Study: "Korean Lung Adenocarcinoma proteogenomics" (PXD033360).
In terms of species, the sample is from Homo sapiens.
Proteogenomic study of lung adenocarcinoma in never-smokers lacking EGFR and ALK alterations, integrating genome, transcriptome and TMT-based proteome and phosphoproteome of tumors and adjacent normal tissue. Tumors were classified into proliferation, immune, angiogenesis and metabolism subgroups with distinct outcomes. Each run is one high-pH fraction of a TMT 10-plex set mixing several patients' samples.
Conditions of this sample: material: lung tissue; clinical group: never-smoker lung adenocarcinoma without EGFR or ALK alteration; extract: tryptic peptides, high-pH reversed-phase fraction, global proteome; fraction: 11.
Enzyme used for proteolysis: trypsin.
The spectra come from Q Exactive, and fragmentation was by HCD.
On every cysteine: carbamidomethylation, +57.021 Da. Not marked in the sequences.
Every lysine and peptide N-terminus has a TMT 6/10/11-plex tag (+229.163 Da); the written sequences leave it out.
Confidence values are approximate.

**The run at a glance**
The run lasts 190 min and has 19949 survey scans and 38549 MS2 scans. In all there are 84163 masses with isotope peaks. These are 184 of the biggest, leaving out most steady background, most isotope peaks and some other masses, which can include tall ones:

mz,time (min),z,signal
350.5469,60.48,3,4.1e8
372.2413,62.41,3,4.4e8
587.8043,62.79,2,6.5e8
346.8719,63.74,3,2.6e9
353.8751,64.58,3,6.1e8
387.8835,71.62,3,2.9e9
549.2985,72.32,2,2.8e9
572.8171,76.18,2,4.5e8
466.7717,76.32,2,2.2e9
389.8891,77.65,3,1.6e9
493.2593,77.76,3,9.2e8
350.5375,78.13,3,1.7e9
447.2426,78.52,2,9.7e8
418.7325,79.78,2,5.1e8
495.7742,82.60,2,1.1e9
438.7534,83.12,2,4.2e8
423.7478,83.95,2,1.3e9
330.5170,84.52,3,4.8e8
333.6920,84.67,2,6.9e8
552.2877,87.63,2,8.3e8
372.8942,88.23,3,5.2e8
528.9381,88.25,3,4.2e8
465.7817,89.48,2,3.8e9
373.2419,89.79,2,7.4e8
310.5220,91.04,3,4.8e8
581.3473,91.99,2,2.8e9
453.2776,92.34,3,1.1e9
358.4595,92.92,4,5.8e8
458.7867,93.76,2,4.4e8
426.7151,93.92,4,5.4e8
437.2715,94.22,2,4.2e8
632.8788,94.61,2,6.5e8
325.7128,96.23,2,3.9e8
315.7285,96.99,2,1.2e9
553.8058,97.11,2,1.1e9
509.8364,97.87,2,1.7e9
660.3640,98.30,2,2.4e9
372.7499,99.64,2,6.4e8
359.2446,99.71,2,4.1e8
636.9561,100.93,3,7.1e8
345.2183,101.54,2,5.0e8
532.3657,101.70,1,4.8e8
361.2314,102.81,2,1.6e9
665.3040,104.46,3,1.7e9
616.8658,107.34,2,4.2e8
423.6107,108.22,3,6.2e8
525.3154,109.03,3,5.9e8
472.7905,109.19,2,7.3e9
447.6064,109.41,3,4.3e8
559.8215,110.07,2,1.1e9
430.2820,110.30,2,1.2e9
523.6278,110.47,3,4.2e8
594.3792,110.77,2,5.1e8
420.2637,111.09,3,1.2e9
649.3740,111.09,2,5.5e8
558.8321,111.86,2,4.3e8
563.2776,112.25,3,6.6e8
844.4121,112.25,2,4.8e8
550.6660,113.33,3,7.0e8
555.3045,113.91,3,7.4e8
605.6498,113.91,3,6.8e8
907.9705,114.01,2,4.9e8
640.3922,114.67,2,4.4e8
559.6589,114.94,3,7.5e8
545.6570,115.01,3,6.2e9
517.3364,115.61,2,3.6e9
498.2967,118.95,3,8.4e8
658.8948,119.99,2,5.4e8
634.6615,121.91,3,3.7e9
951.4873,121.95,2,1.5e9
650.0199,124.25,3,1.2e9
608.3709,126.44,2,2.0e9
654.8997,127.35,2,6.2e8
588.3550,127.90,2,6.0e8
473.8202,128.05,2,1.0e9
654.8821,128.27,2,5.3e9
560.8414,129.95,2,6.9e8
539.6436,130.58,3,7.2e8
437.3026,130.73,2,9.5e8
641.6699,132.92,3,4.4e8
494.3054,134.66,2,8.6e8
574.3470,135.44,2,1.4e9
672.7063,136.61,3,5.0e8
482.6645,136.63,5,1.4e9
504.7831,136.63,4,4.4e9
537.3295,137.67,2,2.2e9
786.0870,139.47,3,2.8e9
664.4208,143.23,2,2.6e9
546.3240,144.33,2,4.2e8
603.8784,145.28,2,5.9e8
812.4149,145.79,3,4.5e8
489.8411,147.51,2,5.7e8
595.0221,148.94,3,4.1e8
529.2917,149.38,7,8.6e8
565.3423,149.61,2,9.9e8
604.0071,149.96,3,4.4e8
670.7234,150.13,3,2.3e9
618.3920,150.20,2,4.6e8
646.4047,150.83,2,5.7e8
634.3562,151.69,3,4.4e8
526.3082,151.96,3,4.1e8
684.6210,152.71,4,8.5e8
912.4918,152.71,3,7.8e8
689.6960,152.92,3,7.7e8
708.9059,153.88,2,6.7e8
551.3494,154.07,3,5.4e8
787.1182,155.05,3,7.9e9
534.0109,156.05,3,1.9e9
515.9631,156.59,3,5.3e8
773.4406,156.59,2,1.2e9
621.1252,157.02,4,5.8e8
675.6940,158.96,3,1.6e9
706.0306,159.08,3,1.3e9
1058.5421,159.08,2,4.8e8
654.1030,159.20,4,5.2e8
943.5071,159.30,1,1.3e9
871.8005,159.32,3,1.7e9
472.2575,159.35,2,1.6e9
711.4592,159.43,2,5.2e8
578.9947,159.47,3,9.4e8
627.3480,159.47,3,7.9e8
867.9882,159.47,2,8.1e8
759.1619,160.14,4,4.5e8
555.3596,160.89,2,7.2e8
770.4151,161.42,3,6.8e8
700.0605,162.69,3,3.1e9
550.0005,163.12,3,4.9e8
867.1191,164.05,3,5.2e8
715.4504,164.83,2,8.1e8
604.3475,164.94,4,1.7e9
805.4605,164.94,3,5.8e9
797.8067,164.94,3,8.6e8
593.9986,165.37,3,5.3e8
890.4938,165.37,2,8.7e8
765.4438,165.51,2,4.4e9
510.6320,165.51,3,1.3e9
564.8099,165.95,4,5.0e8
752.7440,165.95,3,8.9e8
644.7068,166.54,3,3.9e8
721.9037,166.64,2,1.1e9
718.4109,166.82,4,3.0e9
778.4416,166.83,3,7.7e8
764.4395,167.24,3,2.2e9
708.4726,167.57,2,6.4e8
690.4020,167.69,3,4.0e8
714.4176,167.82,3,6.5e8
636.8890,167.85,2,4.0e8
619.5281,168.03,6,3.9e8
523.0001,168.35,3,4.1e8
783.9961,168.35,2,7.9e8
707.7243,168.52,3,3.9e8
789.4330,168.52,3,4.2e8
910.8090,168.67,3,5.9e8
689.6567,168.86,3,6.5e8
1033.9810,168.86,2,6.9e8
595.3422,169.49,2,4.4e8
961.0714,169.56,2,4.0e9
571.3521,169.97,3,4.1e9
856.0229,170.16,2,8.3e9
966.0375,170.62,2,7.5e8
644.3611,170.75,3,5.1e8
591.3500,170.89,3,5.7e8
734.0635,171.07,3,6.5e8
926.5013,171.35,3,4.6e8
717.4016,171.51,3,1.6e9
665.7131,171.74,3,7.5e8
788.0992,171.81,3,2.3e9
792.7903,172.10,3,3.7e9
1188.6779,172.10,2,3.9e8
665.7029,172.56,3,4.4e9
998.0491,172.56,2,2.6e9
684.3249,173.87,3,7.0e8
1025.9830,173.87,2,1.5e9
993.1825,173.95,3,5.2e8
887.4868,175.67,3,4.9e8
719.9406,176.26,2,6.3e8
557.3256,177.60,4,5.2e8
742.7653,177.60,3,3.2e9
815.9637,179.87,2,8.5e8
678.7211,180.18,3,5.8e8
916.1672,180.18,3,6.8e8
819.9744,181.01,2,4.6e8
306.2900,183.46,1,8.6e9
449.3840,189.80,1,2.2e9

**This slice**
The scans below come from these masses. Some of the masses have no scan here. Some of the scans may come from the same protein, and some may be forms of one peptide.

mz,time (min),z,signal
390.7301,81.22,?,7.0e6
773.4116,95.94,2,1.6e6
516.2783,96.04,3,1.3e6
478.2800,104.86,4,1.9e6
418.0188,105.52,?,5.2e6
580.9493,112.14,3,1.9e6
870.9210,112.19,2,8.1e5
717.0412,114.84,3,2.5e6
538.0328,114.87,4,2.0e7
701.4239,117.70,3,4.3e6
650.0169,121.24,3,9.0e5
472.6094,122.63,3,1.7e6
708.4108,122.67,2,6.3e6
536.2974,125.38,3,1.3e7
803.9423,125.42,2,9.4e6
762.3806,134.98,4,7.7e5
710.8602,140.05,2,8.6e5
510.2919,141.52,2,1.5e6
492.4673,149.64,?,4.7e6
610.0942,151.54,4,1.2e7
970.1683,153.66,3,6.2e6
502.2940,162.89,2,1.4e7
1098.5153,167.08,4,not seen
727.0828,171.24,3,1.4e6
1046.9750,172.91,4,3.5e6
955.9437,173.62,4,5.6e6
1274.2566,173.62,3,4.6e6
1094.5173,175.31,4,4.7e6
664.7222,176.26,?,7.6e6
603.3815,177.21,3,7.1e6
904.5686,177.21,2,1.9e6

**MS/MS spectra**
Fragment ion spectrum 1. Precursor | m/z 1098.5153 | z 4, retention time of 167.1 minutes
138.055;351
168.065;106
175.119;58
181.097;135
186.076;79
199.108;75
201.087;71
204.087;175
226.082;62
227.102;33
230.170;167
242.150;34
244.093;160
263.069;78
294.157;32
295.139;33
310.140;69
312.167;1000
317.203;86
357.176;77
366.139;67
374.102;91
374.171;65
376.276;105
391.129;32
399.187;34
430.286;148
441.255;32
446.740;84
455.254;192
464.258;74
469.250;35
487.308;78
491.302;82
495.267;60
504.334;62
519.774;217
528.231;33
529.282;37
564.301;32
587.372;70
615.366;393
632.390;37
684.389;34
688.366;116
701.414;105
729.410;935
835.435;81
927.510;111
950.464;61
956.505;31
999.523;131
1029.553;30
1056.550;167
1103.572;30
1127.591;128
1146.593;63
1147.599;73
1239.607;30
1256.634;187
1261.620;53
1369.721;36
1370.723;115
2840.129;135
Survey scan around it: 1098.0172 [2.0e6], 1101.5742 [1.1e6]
Candidate peptides: {"SLGQNPTEAELRDMMSEIDRDGNGTVDFPEFLGM[+15.9949]M[+15.9949]AR": 0.20, "SLGQNPTEAELRDMM[+15.9949]SEIDRDGNGTVDFPEFLGM[+15.9949]MAR": 0.15, "SLGQNPTEAELRDM[+15.9949]MSEIDRDGNGTVDFPEFLGM[+15.9949]MAR": 0.15, "SLGQNPTEAELRDMM[+15.9949]SEIDRDGNGTVDFPEFLGMM[+15.9949]AR": 0.10}
Annotation (top candidate):
* 729.410 = b_5
* 615.366 = b_4
* 1256.634 = b_10
* 230.170 = tag ion
* 1056.550 = b_8
* 430.286 = b_2
* 1127.591 = b_9
* 927.510 = b_7
* 701.414 = a_5
* 317.203 = b_1
* 487.308 = b_3
* 587.372 = a_4
* 374.171 = int FPE
* 175.119 = y_1
* 1369.721 = b_11
* 399.187 = int PTEA
* 528.231 = int PTEAE
* 1239.607 = b_10-NH3

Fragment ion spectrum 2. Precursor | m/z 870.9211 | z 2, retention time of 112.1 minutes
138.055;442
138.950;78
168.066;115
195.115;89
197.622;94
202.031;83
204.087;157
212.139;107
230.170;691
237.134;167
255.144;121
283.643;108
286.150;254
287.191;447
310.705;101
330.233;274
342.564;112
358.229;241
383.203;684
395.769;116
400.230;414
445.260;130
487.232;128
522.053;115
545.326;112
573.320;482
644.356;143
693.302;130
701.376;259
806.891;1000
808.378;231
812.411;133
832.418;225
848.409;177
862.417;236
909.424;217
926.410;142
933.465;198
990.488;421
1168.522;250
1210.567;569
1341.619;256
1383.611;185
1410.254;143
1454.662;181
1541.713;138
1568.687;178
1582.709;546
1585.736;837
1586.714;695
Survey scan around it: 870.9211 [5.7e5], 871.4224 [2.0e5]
Candidate peptides: {"GASQAGMTGYGMPRQ": 0.99}
Annotation:
* 230.170 = tag ion
* 383.203 = y_3-NH3
* 1210.567 = b_11
* 573.320 = b_4
* 287.191 = b_1
* 990.488 = b_9
* 400.230 = y_3
* 330.233 = a_2
* 701.376 = b_6
* 1341.619 = b_12
* 286.150 = y_2-NH3
* 1168.522 = y_11
* 358.229 = b_2
* 808.378 = y_7
* 832.418 = b_7
* 909.424 = y_8
* 933.465 = b_8
* 1383.611 = y_13
* 1454.662 = y_14
* 644.356 = b_5
* 445.260 = b_3
* 545.326 = a_4

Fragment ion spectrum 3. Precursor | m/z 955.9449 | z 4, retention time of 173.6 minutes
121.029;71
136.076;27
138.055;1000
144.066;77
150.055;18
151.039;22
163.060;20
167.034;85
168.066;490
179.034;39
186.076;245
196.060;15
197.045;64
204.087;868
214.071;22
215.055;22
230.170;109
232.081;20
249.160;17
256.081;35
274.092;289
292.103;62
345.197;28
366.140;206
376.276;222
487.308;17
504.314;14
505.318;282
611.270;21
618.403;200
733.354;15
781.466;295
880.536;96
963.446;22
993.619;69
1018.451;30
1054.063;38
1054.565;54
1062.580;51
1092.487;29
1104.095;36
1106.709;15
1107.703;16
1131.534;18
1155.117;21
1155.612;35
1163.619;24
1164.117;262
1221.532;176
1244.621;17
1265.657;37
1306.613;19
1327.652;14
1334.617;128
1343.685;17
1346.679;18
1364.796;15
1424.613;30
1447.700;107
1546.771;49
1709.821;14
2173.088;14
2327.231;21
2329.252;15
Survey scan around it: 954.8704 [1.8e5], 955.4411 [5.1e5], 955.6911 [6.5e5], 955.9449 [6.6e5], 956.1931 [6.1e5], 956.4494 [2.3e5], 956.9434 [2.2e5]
Candidate peptides: {"DNATEEEILVYLEK with an N-glycan of about 1696 Da, composition not settled, taking the precursor as the M+1 isotope peak": 0.90}
Annotation:
* 138.055 = ox HexNAc fragment
* 204.087 = ox HexNAc
* 168.066 = ox HexNAc-2H2O
* 781.466 = y_4
* 505.318 = y_2
* 1164.117 = Y1++
* 186.076 = ox HexNAc-H2O
* 376.276 = y_1
* 366.140 = ox HexHexNAc
* 618.403 = y_3
* 230.170 = tag ion
* 880.536 = y_5
* 144.066 = ox HexNAc fragment
* 993.619 = y_6
* 1062.580 = Y0++
* 1265.657 = Y2++
* 1018.451 = b_7
* 345.197 = b_1
* 136.076 = Imm-Y
* 2327.231 = Y1
* 1346.679 = Y3++
* 1131.534 = b_8
* 1244.621 = b_9
* 1343.685 = b_10
* 487.308 = y_2-H2O
* 1107.703 = y_7 isotope
* 1106.709 = y_7
* 1364.796 = y_9

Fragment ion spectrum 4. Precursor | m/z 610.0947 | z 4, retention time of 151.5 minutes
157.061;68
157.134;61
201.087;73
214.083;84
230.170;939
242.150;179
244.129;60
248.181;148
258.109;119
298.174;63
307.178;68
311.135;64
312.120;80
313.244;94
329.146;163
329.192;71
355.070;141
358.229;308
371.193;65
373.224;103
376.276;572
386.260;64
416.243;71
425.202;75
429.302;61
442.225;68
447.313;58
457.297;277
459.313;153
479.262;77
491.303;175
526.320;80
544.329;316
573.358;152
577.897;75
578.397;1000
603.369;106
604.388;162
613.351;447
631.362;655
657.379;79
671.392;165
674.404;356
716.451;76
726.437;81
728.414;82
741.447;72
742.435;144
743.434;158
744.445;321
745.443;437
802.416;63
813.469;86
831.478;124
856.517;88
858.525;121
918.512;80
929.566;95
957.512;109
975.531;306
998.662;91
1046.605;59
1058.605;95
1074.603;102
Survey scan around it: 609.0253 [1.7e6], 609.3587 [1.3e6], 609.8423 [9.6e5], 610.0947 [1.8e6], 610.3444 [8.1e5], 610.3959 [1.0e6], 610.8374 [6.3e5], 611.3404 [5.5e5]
Candidate peptides: {"QVSSLSSGVIQEALATNM[+15.9949]K": 0.90}
Annotation:
* 230.170 = tag ion
* 631.362 = b_4
* 376.276 = y_1
* 613.351 = b_4-H2O
* 745.443 = y_5-CH4SO
* 674.404 = y_4-CH4SO
* 744.445 = b_5
* 544.329 = b_3
* 358.229 = b_1
* 975.531 = b_8
* 457.297 = b_2
* 329.146 = int QEA
* 459.313 = y_2-CH4SO
* 573.358 = y_3-CH4SO
* 831.478 = b_6
* 858.525 = y_6-CH4SO
* 957.512 = b_8-H2O
* 603.369 = a_4
* 1074.603 = b_9
* 1058.605 = y_8-CH4SO
* 929.566 = y_7-CH4SO
* 813.469 = b_6-H2O
* 726.437 = b_5-H2O
* 918.512 = b_7
* 526.320 = b_3-H2O
* 716.451 = a_5
* 371.193 = int IQE
* 311.135 = int QEA-H2O
* 429.302 = a_2
* 244.129 = int SGV
* 1046.605 = a_9

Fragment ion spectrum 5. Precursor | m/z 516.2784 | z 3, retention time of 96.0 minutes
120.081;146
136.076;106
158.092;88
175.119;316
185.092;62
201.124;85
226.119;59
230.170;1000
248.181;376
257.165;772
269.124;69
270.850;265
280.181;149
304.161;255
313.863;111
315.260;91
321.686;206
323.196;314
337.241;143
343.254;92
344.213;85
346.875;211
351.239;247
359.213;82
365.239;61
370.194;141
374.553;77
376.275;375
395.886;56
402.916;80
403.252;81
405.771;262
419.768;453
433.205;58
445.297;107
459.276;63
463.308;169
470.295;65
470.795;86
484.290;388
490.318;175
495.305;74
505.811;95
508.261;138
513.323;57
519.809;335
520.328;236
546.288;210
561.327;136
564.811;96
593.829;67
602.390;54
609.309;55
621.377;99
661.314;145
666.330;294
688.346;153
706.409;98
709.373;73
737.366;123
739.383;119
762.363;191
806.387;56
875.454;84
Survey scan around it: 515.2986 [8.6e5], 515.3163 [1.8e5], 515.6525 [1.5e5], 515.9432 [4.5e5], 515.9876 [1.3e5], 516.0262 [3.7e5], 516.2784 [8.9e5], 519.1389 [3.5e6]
Candidate peptides: {"YDTGASTTGSK as its M+1 isotope": 0.99}
Annotation:
* 230.170 = tag ion
* 376.275 = y_1
* 666.330 = b_4
* 520.328 = y_3
* 463.308 = y_2
* 508.261 = b_2
* 737.366 = b_5
* 445.297 = y_2-H2O
* 136.076 = Imm-Y
* 621.377 = y_4
* 709.373 = a_5
* 365.239 = a_1
* 806.387 = b_6-H2O
* 609.309 = b_3

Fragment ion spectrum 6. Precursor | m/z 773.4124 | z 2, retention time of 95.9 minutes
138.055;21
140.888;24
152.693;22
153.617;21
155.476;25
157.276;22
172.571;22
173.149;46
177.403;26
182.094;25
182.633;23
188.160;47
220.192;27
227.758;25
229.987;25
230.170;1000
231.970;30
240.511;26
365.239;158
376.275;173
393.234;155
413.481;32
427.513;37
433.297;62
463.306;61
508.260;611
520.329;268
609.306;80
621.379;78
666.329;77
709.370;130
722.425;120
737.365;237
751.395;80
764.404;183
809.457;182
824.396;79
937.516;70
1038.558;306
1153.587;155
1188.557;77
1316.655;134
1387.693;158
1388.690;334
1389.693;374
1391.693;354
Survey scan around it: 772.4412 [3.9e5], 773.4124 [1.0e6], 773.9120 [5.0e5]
Candidate peptides: {"YDTGASTTGSK": 0.99}
Annotation:
* 230.170 = tag ion
* 508.260 = b_2
* 1038.558 = y_9
* 520.329 = y_3
* 737.365 = b_5
* 764.404 = precursor-H2O++
* 809.457 = y_6
* 376.275 = y_1
* 365.239 = a_1
* 1153.587 = y_10
* 393.234 = b_1
* 709.370 = a_5
* 722.425 = y_5
* 609.306 = b_3
* 824.396 = b_6
* 621.379 = y_4
* 666.329 = b_4
* 937.516 = y_8
* 463.306 = y_2

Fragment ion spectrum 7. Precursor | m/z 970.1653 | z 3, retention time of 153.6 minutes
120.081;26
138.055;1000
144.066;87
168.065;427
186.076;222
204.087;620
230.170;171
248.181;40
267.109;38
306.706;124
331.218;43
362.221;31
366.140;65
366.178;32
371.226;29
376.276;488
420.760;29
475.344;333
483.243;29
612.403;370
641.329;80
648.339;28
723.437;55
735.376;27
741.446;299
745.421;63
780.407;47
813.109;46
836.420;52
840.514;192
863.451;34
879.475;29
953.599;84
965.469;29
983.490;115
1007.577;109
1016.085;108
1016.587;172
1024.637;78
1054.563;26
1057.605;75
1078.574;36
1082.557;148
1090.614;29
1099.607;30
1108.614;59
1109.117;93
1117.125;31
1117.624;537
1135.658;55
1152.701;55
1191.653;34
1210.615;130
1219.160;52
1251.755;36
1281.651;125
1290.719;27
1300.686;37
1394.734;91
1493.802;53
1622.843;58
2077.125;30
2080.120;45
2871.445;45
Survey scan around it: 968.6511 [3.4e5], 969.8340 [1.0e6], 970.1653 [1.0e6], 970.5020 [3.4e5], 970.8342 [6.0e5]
Candidate peptides: {"TNSTFVQALVEHVK with an N-glycan of about 876 Da, composition not settled, taking the precursor as the M+1 isotope peak": 0.90}
Annotation:
* 138.055 = ox HexNAc fragment
* 204.087 = ox HexNAc
* 1117.624 = Y1++
* 376.276 = y_1
* 168.065 = ox HexNAc-2H2O
* 612.403 = y_3
* 475.344 = y_2
* 741.446 = y_4
* 186.076 = ox HexNAc-H2O
* 840.514 = y_5
* 1016.587 = Y0++ isotope
* 230.170 = tag ion
* 306.706 = y_3++
* 1016.085 = Y0++
* 144.066 = ox HexNAc fragment
* 953.599 = y_6
* 1024.637 = y_7
* 366.140 = ox HexHexNAc
* 745.421 = Y1+++
* 1152.701 = y_8
* 723.437 = y_4-H2O
* 1135.658 = y_8-NH3
* 1219.160 = Y2++
* 780.407 = b_5
* 813.109 = Y2+++
* 331.218 = b_1
* 267.109 = int EH
* 1251.755 = y_9
* 1078.574 = b_8
* 1191.653 = b_9
* 366.178 = int VEH
* 362.221 = y_4-H2O++
* 420.760 = y_5++
* 371.226 = y_4++
* 879.475 = b_6
* 1290.719 = b_10
* 120.081 = Imm-F

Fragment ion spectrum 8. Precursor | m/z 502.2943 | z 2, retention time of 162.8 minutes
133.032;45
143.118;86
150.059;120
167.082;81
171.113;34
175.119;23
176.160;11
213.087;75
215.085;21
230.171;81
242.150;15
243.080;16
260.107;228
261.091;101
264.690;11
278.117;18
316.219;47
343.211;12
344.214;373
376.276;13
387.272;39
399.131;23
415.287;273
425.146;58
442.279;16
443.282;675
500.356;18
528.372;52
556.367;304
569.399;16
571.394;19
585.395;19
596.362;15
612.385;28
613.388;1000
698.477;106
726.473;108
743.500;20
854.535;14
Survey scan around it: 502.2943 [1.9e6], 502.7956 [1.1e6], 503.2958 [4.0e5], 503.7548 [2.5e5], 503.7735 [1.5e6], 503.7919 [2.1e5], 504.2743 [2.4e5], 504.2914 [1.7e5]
Candidate peptides: {"NVIGLQM": 0.99}
Annotation:
* 613.388 = b_4
* 443.282 = b_2
* 344.214 = b_1
* 556.367 = b_3
* 415.287 = a_2
* 260.107 = y_2-H2O
* 150.059 = y_1
* 726.473 = b_5
* 698.477 = a_5
* 261.091 = y_2-NH3
* 143.118 = int IG-CO
* 230.171 = tag ion
* 528.372 = a_3
* 316.219 = a_1
* 171.113 = int IG
* 585.395 = a_4
* 278.117 = y_2
* 596.362 = b_4-NH3
* 242.150 = int LQ
* 854.535 = b_6

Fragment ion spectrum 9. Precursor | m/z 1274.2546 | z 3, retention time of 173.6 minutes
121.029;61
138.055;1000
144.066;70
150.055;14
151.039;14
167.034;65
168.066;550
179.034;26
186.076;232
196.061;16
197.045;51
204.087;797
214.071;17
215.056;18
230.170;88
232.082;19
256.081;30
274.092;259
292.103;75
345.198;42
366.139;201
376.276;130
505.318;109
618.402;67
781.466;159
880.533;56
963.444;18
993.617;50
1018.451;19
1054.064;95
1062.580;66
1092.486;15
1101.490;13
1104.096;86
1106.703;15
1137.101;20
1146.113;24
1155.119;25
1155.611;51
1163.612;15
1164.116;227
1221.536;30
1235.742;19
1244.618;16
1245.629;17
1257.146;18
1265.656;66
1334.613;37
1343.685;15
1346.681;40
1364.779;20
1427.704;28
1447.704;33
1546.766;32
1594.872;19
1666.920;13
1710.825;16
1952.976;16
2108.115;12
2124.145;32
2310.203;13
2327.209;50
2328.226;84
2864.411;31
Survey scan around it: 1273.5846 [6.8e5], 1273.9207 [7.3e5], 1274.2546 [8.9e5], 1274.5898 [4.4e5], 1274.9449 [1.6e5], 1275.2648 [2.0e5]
Candidate peptides: {"DNATEEEILVYLEK carrying about 1696 Da of N-glycan of unsettled composition, taking the precursor as the M+1 isotope peak": 0.90}
Annotation:
* 138.055 = ox HexNAc fragment
* 204.087 = ox HexNAc
* 168.066 = ox HexNAc-2H2O
* 186.076 = ox HexNAc-H2O
* 1164.116 = Y1++
* 366.139 = ox HexHexNAc
* 781.466 = y_4
* 376.276 = y_1
* 505.318 = y_2
* 230.170 = tag ion
* 2328.226 = Y1 isotope
* 144.066 = ox HexNAc fragment
* 618.402 = y_3
* 1062.580 = Y0++
* 1265.656 = Y2++
* 880.533 = y_5
* 2327.209 = Y1
* 993.617 = y_6
* 345.198 = b_1
* 1346.681 = Y3++
* 2124.145 = Y0
* 1427.704 = Y4++
* 1364.779 = y_9
* 1594.872 = y_11
* 1235.742 = y_8
* 1018.451 = b_7
* 1245.629 = b_9 isotope
* 1244.618 = b_9
* 1343.685 = b_10
* 1106.703 = y_7

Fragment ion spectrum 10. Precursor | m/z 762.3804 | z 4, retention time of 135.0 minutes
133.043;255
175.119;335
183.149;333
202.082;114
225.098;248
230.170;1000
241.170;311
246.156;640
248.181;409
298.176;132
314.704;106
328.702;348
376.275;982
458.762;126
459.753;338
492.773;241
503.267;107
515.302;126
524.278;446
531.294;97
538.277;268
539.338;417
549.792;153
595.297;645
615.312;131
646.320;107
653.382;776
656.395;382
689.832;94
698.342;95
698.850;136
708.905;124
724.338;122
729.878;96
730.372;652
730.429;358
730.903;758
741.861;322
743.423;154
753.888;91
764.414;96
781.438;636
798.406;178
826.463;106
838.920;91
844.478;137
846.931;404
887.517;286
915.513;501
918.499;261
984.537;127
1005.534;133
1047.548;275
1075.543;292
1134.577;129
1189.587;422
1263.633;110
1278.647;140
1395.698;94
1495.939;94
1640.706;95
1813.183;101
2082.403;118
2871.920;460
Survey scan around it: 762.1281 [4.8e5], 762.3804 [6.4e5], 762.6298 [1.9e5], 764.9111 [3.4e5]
Candidate peptides: {"VM[+15.9949]PFSTACNTPLSNFESHQNYK": 0.90}
Annotation:
* 230.170 = tag ion
* 376.275 = y_1
* 653.382 = y_3
* 781.438 = y_4
* 915.513 = b_7-CH4SO
* 1189.587 = b_9-CH4SO
* 539.338 = y_2
* 846.931 = y_12++
* 656.395 = b_4-CH4SO
* 459.753 = y_5++
* 741.861 = y_10++
* 1075.543 = b_8-CH4SO
* 918.499 = y_5
* 133.043 = Imm-C(cam)
* 798.406 = y_11++
* 844.478 = b_6-CH4SO
* 698.850 = y_9++ isotope
* 1005.534 = y_6
* 298.176 = int PLS
* 1134.577 = y_7
* 1263.633 = y_8-H2O
* 503.267 = y_6++
* 764.414 = y_4-NH3
* 698.342 = y_9++
* 1395.698 = y_9
* 689.832 = y_9-NH3++

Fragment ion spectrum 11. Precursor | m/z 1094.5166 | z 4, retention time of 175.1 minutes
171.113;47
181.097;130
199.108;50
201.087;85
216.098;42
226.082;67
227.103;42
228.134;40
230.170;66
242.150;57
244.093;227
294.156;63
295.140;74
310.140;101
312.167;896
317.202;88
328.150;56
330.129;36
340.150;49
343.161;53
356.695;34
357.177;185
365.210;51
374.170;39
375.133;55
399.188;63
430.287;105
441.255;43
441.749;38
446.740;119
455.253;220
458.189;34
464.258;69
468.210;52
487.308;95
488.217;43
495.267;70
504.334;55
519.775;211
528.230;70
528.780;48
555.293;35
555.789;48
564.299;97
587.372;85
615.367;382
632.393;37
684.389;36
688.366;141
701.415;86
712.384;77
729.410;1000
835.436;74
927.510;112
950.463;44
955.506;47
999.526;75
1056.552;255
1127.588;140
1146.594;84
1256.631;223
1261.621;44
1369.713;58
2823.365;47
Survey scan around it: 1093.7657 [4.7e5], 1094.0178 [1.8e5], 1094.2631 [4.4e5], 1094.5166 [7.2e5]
Candidate peptides: {"SLGQNPTEAELRDMMSEIDRDGNGTVDFPEFLGMM[+15.9949]AR": 0.25, "SLGQNPTEAELRDMMSEIDRDGNGTVDFPEFLGM[+15.9949]MAR": 0.25, "SLGQNPTEAELRDMM[+15.9949]SEIDRDGNGTVDFPEFLGMMAR": 0.20, "SLGQNPTEAELRDM[+15.9949]MSEIDRDGNGTVDFPEFLGMMAR": 0.20}
Annotation (top candidate):
* 729.410 = b_5
* 615.367 = b_4
* 1056.552 = b_8
* 1256.631 = b_10
* 1127.588 = b_9
* 927.510 = b_7
* 430.287 = b_2
* 310.140 = int PTE-H2O
* 487.308 = b_3
* 317.202 = b_1
* 701.415 = a_5
* 587.372 = a_4
* 712.384 = b_5-NH3
* 528.230 = int PTEAE
* 230.170 = tag ion
* 399.188 = int PTEA
* 1369.713 = b_11
* 328.150 = int PTE
* 374.170 = int FPE
* 330.129 = int EAE

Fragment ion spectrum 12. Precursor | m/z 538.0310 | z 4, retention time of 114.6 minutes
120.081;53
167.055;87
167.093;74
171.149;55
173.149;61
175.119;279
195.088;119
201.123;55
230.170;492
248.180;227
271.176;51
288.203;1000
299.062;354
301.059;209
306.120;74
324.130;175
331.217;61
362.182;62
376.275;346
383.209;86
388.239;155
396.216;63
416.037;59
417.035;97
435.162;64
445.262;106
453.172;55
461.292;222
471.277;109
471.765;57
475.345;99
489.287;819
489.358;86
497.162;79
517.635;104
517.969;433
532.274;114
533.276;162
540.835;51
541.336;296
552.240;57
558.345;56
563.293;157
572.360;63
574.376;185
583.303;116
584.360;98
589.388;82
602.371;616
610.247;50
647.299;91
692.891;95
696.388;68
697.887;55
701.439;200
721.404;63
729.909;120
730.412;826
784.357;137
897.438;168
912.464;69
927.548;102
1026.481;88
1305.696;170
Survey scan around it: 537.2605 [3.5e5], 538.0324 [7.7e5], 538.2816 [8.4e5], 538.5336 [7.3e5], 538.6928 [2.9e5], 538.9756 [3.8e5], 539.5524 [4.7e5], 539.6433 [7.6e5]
Candidate peptides: {"TGTIVVEGHELHDEDIR": 0.99}
Annotation:
* 288.203 = y_2
* 489.287 = b_3
* 602.371 = b_4
* 230.170 = tag ion
* 175.119 = y_1
* 461.292 = a_3
* 701.439 = b_5
* 574.376 = a_4
* 324.130 = int EGH
* 897.438 = y_7
* 388.239 = b_2
* 784.357 = y_6
* 532.274 = y_4
* 471.277 = b_3-H2O
* 584.360 = b_4-H2O
* 647.299 = y_5
* 1026.481 = y_8
* 497.162 = int HDED
* 306.120 = int EGH-H2O
* 331.217 = b_1
* 453.172 = int EGHE
* 271.176 = y_2-NH3

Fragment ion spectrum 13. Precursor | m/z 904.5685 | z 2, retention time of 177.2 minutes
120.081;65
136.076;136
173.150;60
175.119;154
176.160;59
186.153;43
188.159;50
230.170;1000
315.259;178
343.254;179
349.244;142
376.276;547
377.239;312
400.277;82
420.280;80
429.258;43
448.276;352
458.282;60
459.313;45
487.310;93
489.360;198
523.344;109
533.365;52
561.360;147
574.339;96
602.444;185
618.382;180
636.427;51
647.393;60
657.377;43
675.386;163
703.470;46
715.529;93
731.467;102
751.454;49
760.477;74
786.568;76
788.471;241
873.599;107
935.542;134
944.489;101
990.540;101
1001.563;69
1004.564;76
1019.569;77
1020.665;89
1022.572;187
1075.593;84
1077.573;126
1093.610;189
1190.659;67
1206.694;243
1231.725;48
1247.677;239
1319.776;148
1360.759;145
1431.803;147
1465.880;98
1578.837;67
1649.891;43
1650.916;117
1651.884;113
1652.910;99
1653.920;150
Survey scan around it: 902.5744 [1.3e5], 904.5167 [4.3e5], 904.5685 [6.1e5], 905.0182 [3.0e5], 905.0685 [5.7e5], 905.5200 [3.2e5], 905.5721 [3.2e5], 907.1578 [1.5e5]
Candidate peptides: {"IGSSTLFSALLIK": 0.99}
Annotation:
* 230.170 = tag ion
* 376.276 = y_1
* 1206.694 = b_10
* 788.471 = b_6
* 489.360 = y_2
* 1093.610 = b_9
* 1022.572 = b_8
* 602.444 = y_3
* 343.254 = b_1
* 315.259 = a_1
* 675.386 = b_5
* 1319.776 = b_11
* 935.542 = b_7
* 873.599 = y_6
* 1465.880 = y_12
* 574.339 = b_4
* 715.529 = y_4
* 487.310 = b_3
* 1020.665 = y_7
* 1075.593 = b_9-H2O
* 400.277 = b_2
* 786.568 = y_5
* 1004.564 = b_8-H2O
* 760.477 = a_6
* 120.081 = Imm-F
* 647.393 = a_5
* 459.313 = a_3
* 657.377 = b_5-H2O

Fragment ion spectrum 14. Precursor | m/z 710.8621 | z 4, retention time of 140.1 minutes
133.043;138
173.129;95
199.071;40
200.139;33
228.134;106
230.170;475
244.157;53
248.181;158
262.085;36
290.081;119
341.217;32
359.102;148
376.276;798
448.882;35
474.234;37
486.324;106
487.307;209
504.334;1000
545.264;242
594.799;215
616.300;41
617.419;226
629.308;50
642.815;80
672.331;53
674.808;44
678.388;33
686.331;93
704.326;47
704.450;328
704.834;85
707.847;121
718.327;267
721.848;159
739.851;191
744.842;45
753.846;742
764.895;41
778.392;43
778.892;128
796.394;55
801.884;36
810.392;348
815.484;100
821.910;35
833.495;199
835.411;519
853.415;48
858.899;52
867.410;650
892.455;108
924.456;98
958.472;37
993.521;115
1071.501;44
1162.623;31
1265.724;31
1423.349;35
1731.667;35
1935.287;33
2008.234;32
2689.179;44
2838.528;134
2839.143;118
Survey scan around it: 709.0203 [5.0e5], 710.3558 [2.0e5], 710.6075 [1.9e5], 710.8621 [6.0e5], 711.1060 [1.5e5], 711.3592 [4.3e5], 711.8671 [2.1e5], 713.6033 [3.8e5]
Candidate peptides: {"GEMSRP[+15.9949]GEVCSALNLCESLQK as its M+1 isotope": 0.90, "GEM[+15.9949]SRPGEVCSALNLCESLQK as its M+1 isotope": 0.10}
Annotation (top candidate):
* 504.334 = y_2
* 376.276 = y_1
* 753.846 = b_12++
* 867.410 = b_14++
* 230.170 = tag ion
* 810.392 = b_13++
* 704.450 = y_4
* 718.327 = b_11++
* 545.264 = b_8++
* 617.419 = y_3
* 594.799 = b_9++
* 487.307 = y_2-NH3
* 833.495 = y_5
* 133.043 = Imm-C(cam)
* 290.081 = int CE
* 993.521 = y_6
* 486.324 = y_2-H2O
* 228.134 = int LN
* 815.484 = y_5-H2O
* 244.157 = y_2-NH3++
* 858.899 = b_14-NH3++
* 744.842 = b_12-H2O++
* 1071.501 = b_8-H2O
* 674.808 = b_10++
* 616.300 = b_4-H2O
* 262.085 = int CE-CO
* 801.884 = b_13-NH3++
* 200.139 = int LN-CO
* 341.217 = int LNL

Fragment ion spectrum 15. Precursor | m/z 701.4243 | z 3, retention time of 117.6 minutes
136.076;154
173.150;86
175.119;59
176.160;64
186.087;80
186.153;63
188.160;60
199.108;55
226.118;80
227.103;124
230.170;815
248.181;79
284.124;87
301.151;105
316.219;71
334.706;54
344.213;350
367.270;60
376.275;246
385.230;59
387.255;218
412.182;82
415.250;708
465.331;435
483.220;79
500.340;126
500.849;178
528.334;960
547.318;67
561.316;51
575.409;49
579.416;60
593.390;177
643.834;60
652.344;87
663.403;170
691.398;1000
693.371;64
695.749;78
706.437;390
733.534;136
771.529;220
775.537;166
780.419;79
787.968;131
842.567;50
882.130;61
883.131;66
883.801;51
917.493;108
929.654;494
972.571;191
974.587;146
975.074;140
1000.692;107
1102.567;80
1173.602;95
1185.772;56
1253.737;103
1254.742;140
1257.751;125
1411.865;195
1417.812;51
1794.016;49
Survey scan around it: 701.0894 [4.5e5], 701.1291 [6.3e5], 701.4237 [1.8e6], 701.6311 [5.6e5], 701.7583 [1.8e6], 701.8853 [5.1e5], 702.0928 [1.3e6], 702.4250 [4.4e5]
Candidate peptides: {"NALYPEGQAPVKK": 0.99}
Annotation:
* 691.398 = b_4
* 528.334 = b_3
* 230.170 = tag ion
* 415.250 = b_2
* 929.654 = y_4
* 465.331 = y_4++
* 706.437 = y_9++
* 344.213 = b_1
* 376.275 = y_1
* 387.255 = a_2
* 1411.865 = y_9
* 500.849 = y_5++
* 593.390 = y_7++
* 663.403 = a_4
* 136.076 = Imm-Y
* 733.534 = y_2
* 787.968 = y_10++
* 500.340 = a_3
* 227.103 = int PE
* 917.493 = b_6
* 1000.692 = y_5
* 1173.602 = b_9
* 284.124 = int PEG
* 412.182 = int PEGQ
* 1102.567 = b_8
* 186.087 = int GQ
* 483.220 = int PEGQA
* 695.749 = precursor-NH3+++
* 316.219 = a_1
* 367.270 = y_2++
* 1185.772 = y_7
* 199.108 = int PE-CO

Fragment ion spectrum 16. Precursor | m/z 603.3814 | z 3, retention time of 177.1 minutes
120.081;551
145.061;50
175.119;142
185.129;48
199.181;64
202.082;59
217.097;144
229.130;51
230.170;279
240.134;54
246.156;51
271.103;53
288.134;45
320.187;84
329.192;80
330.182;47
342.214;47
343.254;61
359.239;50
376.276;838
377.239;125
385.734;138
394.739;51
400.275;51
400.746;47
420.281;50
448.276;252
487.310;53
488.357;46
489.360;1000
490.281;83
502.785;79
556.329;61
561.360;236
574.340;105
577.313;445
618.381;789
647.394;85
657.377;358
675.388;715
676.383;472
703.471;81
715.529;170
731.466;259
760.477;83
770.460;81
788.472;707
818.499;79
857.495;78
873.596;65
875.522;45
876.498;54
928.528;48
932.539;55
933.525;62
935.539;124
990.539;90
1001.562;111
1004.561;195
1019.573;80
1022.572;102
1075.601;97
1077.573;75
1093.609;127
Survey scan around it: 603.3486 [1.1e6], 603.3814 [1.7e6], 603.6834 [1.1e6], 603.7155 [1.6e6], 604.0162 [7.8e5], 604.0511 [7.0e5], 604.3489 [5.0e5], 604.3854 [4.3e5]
Same neutral mass as scan 13, in a different charge state and at about the same time. Recurring here: scan 13's b_6, b_7, b_8, b_9, y_1, y_2, y_4 and y_6.
Candidate peptides: {"IGSSTLFSALLIK": 0.99}
Annotation:
* 489.360 = y_2
* 376.276 = y_1
* 675.388 = b_5
* 788.472 = b_6
* 120.081 = Imm-F
* 657.377 = b_5-H2O
* 230.170 = tag ion
* 1004.561 = b_8-H2O
* 715.529 = y_4
* 1093.609 = b_9
* 935.539 = b_7
* 574.340 = b_4
* 1022.572 = b_8
* 1075.601 = b_9-H2O
* 647.394 = a_5
* 760.477 = a_6
* 770.460 = b_6-H2O
* 873.596 = y_6
* 343.254 = b_1
* 556.329 = b_4-H2O
* 487.310 = b_3
* 400.275 = b_2
* 145.061 = int GS
* 185.129 = int AL

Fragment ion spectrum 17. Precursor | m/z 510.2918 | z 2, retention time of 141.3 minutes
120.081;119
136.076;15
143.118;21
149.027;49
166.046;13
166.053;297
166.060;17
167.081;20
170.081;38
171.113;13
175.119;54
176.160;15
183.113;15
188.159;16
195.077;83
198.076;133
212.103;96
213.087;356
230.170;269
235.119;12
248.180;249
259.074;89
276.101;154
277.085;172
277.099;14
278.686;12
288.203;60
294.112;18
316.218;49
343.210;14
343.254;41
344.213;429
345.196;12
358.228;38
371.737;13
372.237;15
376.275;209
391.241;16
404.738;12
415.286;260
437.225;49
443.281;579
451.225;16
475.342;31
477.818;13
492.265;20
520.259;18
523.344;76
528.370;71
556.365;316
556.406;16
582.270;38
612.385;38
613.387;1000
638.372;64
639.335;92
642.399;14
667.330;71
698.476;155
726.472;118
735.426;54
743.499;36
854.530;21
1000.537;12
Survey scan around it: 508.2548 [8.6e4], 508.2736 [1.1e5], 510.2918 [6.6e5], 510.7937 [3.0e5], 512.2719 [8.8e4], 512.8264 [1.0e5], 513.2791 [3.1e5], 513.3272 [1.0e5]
Compared with scan 8, the neutral mass is about 16.00 Da heavier. Shared peaks include scan 8's b_1, b_2, b_3, b_4, b_5 and b_6. Shifted by that mass: scan 8's y_1 to 166.053, y_2 to 294.112.
Candidate peptides: {"NVIGLQM[+15.9949]": 0.99}
Annotation:
* 613.387 = b_4
* 443.281 = b_2
* 344.213 = b_1
* 556.365 = b_3
* 166.053 = y_1
* 230.170 = tag ion
* 415.286 = a_2
* 277.085 = y_2-NH3
* 698.476 = a_5
* 276.101 = y_2-H2O
* 726.472 = b_5
* 528.370 = a_3
* 316.218 = a_1
* 143.118 = int IG-CO
* 854.530 = b_6
* 294.112 = y_2
* 171.113 = int IG

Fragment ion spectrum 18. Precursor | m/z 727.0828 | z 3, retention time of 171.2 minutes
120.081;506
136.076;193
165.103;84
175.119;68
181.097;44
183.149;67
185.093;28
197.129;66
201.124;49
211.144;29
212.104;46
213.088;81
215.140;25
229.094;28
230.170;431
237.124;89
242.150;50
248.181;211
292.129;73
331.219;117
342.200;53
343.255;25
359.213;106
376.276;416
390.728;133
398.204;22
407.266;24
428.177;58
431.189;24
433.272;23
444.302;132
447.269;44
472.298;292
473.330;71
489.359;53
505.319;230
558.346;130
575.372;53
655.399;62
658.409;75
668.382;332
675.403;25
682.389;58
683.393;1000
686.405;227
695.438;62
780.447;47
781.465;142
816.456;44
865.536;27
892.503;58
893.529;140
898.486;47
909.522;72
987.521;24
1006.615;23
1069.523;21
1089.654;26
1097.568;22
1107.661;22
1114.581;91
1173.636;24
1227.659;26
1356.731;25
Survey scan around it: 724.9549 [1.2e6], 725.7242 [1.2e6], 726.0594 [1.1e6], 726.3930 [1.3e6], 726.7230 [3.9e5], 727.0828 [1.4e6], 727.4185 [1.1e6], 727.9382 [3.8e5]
Candidate peptides: {"ELPNPLLTYQLYEK": 0.99}
Annotation:
* 683.393 = b_4
* 230.170 = tag ion
* 376.276 = y_1
* 668.382 = y_3
* 472.298 = b_2
* 505.319 = y_2
* 136.076 = Imm-Y
* 781.465 = y_4
* 893.529 = b_6
* 444.302 = a_2
* 331.219 = a_1
* 359.213 = b_1
* 292.129 = int YQ
* 909.522 = y_5
* 183.149 = int LP-CO
* 197.129 = int LT-H2O
* 655.399 = a_4
* 892.503 = y_5-NH3
* 242.150 = int QL
* 780.447 = b_5
* 212.104 = int PN
* 211.144 = int LP
* 865.536 = a_6
* 1089.654 = b_8-H2O
* 215.140 = int LT
* 1173.636 = y_7
* 1006.615 = b_7
* 1107.661 = b_8

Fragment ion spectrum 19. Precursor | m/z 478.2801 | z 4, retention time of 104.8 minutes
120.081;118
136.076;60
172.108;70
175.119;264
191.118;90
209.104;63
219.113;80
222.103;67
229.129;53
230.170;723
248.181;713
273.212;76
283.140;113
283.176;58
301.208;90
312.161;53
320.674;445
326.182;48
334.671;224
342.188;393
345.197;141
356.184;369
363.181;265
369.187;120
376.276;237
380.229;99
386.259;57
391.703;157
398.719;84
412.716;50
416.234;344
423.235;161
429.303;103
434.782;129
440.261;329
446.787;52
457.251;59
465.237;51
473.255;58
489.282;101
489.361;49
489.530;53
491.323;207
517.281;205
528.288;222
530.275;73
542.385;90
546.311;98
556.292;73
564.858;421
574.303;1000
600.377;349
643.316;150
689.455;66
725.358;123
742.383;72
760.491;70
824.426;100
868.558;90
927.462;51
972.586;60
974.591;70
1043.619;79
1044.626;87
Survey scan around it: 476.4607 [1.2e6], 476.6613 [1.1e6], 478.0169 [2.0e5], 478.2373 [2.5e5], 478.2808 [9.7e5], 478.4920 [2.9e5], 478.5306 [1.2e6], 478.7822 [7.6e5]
Candidate peptides: {"ADTGHAFLAKPPAR": 0.99}
Annotation:
* 574.303 = b_4
* 230.170 = tag ion
* 564.858 = y_8++
* 356.184 = b_5++
* 600.377 = y_9++
* 416.234 = b_2
* 440.261 = y_4
* 175.119 = y_1
* 491.323 = y_7++
* 517.281 = b_3
* 423.235 = y_4-NH3
* 391.703 = b_6++
* 434.782 = y_6++
* 120.081 = Imm-F
* 429.303 = int AK
* 489.282 = a_3
* 546.311 = a_4
* 191.118 = int AF-CO
* 868.558 = y_6
* 542.385 = int LAK
* 301.208 = b_1
* 219.113 = int AF
* 273.212 = a_1
* 556.292 = b_4-H2O
* 172.108 = y_3++
* 689.455 = int FLAK
* 209.104 = int HA
* 229.129 = y_2-NH3
* 465.237 = b_7++
* 326.182 = y_3-NH3

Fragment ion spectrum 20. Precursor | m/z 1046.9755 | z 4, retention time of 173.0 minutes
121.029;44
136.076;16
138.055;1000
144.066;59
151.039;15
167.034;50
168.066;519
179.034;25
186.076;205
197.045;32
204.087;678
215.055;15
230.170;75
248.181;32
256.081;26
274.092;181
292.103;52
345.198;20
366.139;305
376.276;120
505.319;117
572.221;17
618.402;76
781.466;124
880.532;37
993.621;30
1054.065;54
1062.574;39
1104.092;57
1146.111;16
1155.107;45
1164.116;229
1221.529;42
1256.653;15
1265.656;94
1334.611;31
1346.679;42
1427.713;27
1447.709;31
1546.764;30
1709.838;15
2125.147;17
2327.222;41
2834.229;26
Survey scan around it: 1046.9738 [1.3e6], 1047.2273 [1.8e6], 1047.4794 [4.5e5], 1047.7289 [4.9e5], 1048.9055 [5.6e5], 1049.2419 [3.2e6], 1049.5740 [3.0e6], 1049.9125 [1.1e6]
Candidate peptides: {"DNATEEEILVYLEK, glycosylated (about 2061 Da of glycan, composition uncertain)": 0.90}
Annotation:
* 138.055 = ox HexNAc fragment
* 204.087 = ox HexNAc
* 168.066 = ox HexNAc-2H2O
* 366.139 = ox HexHexNAc
* 1164.116 = Y1++
* 186.076 = ox HexNAc-H2O
* 781.466 = y_4
* 376.276 = y_1
* 505.319 = y_2
* 1265.656 = Y2++
* 618.402 = y_3
* 230.170 = tag ion
* 144.066 = ox HexNAc fragment
* 1346.679 = Y3++
* 2327.222 = Y1
* 1062.574 = Y0++
* 880.532 = y_5
* 993.621 = y_6
* 1427.713 = Y4++
* 345.198 = b_1
* 136.076 = Imm-Y

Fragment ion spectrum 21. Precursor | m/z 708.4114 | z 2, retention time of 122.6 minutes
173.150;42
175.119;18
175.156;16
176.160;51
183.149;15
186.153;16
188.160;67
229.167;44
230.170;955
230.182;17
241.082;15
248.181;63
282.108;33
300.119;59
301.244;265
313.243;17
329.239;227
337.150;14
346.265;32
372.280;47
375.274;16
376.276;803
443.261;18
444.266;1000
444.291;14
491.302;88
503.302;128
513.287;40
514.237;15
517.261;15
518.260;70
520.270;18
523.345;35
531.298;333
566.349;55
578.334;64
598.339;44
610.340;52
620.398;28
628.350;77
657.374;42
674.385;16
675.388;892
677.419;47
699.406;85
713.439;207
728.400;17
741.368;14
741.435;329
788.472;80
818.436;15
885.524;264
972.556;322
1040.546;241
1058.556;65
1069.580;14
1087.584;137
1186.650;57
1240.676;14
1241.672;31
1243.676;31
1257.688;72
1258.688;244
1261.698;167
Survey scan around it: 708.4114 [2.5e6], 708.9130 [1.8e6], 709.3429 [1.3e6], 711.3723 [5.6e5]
Candidate peptides: {"VDSPLPSDK": 0.99}
Annotation:
* 444.266 = b_2
* 230.170 = tag ion
* 675.388 = y_4
* 376.276 = y_1
* 531.298 = b_3
* 741.435 = b_5
* 972.556 = y_7
* 301.244 = a_1
* 885.524 = y_6
* 1040.546 = b_8
* 329.239 = b_1
* 713.439 = a_5
* 1087.584 = y_8
* 503.302 = a_3
* 491.302 = y_2
* 699.406 = precursor-H2O++
* 788.472 = y_5
* 628.350 = b_4
* 578.334 = y_3
* 300.119 = int DSP
* 610.340 = b_4-H2O
* 657.374 = y_4-H2O
* 513.287 = b_3-H2O
* 282.108 = int DSP-H2O
* 443.261 = y_6++
* 1069.580 = y_8-H2O

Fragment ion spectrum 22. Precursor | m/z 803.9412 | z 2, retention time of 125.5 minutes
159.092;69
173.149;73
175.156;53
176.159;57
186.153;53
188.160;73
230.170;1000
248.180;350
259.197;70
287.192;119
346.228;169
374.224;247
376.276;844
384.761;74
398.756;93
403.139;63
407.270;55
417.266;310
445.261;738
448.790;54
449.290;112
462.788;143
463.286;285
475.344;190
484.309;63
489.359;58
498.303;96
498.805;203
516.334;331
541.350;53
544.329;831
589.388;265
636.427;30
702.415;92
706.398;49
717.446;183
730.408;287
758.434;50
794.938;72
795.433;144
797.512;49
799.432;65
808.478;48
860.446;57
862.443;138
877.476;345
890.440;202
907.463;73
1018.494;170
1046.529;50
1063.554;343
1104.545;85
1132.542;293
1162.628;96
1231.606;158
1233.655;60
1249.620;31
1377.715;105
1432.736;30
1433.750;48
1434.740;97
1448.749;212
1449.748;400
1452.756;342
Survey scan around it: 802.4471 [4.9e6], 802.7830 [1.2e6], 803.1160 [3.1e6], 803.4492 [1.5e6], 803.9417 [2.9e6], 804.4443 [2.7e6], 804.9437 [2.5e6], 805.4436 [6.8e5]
Candidate peptides: {"GSAVWCQNVK": 0.99}
Annotation:
* 230.170 = tag ion
* 376.276 = y_1
* 544.329 = b_4
* 445.261 = b_3
* 877.476 = y_5
* 1063.554 = y_6
* 516.334 = a_4
* 417.266 = a_3
* 1132.542 = b_8
* 730.408 = b_5
* 589.388 = y_3
* 374.224 = b_2
* 890.440 = b_6
* 475.344 = y_2
* 717.446 = y_4
* 1018.494 = b_7
* 346.228 = a_2
* 1231.606 = b_9
* 795.433 = precursor-NH3++
* 862.443 = a_6
* 287.192 = b_1
* 1162.628 = y_7
* 702.415 = a_5
* 1104.545 = a_8
* 794.938 = precursor-H2O++
* 259.197 = a_1
* 159.092 = Imm-W
* 403.139 = int CQN
* 1233.655 = y_8
* 860.446 = y_5-NH3
* 1046.529 = y_6-NH3

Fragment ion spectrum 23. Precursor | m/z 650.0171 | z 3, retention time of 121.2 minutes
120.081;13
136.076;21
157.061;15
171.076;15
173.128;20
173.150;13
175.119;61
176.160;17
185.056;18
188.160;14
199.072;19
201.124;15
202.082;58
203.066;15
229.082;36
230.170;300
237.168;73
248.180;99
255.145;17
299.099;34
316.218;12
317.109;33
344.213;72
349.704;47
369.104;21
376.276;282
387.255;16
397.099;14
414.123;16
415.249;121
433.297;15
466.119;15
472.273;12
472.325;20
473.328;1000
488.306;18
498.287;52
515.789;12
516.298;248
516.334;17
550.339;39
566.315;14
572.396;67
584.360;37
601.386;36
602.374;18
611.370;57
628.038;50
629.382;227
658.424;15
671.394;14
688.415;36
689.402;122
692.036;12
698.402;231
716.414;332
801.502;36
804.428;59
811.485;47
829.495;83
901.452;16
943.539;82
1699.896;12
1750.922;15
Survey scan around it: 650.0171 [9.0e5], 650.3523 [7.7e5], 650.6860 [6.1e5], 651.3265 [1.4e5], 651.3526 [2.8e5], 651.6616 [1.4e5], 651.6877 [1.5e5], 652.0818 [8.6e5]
Candidate peptides: {"NATLSLNSNDSEPK": 0.99}
Annotation:
* 473.328 = y_2
* 716.414 = b_5
* 230.170 = tag ion
* 376.276 = y_1
* 516.298 = b_3
* 698.402 = b_5-H2O
* 629.382 = b_4
* 689.402 = y_4
* 415.249 = b_2
* 829.495 = b_6
* 943.539 = b_7
* 237.168 = y_2++
* 344.213 = b_1
* 804.428 = y_5
* 202.082 = int NS
* 611.370 = b_4-H2O
* 498.287 = b_3-H2O
* 811.485 = b_6-H2O
* 584.360 = y_3-H2O
* 601.386 = a_4
* 801.502 = a_6
* 688.415 = a_5
* 299.099 = int SND-H2O
* 317.109 = int SND
* 173.128 = int LS-CO
* 488.306 = a_3
* 602.374 = y_3
* 185.056 = int DS-H2O
* 901.452 = y_6-NH3
* 387.255 = a_2
* 201.124 = int LS
* 203.066 = int DS
* 671.394 = y_4-H2O
* 316.218 = a_1

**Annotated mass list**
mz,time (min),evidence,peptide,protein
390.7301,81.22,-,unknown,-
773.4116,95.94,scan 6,YDTGASTTGSK,NCOR2
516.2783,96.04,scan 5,YDTGASTTGSK as its M+1 isotope,NCOR2
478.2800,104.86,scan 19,ADTGHAFLAKPPAR,NCOR2
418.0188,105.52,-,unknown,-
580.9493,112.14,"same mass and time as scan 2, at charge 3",GASQAGMTGYGMPRQ,TAGLN2 (or a close relative)
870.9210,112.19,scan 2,GASQAGMTGYGMPRQ,TAGLN2 (or a close relative)
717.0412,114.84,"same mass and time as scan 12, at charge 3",TGTIVVEGHELHDEDIR,IARS1
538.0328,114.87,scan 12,TGTIVVEGHELHDEDIR,IARS1
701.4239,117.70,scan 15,NALYPEGQAPVKK,TAGLN2
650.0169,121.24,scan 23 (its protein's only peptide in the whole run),NATLSLNSNDSEPK,AVIL (rests on one peptide)
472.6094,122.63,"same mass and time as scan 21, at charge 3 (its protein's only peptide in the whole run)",VDSPLPSDK,TMEM115 (rests on one peptide)
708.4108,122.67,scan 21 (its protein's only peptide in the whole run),VDSPLPSDK,TMEM115 (rests on one peptide)
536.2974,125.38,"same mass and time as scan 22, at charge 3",GSAVWCQNVK,PSAP
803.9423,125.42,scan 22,GSAVWCQNVK,PSAP
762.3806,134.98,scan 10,VM[+15.9949]PFSTACNTPLSNFESHQNYK,IARS1
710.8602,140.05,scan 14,GEMSRP[+15.9949]GEVCSALNLCESLQK as its M+1 isotope (site uncertain),PSAP
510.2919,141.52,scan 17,NVIGLQM[+15.9949],TAGLN2 (or a close relative)
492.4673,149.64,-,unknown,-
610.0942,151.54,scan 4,QVSSLSSGVIQEALATNM[+15.9949]K,-
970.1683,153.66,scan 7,"TNSTFVQALVEHVK with an N-glycan of about 876 Da, composition not settled, taking the precursor as the M+1 isotope peak",PSAP
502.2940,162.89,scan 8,NVIGLQM,TAGLN2 (or a close relative)
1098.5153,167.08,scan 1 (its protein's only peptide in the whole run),SLGQNPTEAELRDMMSEIDRDGNGTVDFPEFLGM[+15.9949]M[+15.9949]AR (only a guess),"CALML3, if the peptide is right (rests on one peptide)"
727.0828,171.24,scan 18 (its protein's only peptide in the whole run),ELPNPLLTYQLYEK,ARHGAP32 (rests on one peptide)
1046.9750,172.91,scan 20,"DNATEEEILVYLEK, glycosylated (about 2061 Da of glycan, composition uncertain)",PSAP
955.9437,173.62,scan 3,"DNATEEEILVYLEK plus an N-glycan near 1696 Da; its composition is open, taking the precursor as the M+1 isotope peak",PSAP
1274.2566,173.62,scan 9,"DNATEEEILVYLEK carrying about 1696 Da of N-glycan of unsettled composition, taking the precursor as the M+1 isotope peak",PSAP
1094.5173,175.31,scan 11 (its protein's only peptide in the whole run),SLGQNPTEAELRDMMSEIDRDGNGTVDFPEFLGMM[+15.9949]AR (site uncertain),CALML3 (rests on one peptide)
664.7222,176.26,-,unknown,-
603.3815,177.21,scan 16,IGSSTLFSALLIK,XRCC6
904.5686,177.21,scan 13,IGSSTLFSALLIK,XRCC6

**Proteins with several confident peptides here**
- Scans 2, 8, 15 and 17: 3 peptides of Transgelin-2 (TAGLN2, P37802). These scans cover residues 67-79, 172-178 and 183-197 of its 199 residues. 2 of the peptides could also come from a close relative.
- Scans 3, 7, 9, 14, 20 and 22: 4 peptides of Prosaposin (PSAP, P07602). These scans cover residues 28-37, 79-92, 123-143 and 214-227 of its 524 residues.
- Scans 5, 6 and 19: 2 peptides of Nuclear receptor corepressor 2 (NCOR2, Q9Y618). These scans cover residues 1459-1469 and 1950-1963 of its 2514 residues.
- Scans 10 and 12: 2 peptides of Isoleucine--tRNA ligase, cytoplasmic (IARS1, P41252). These scans cover residues 178-199 and 930-946 of its 1262 residues.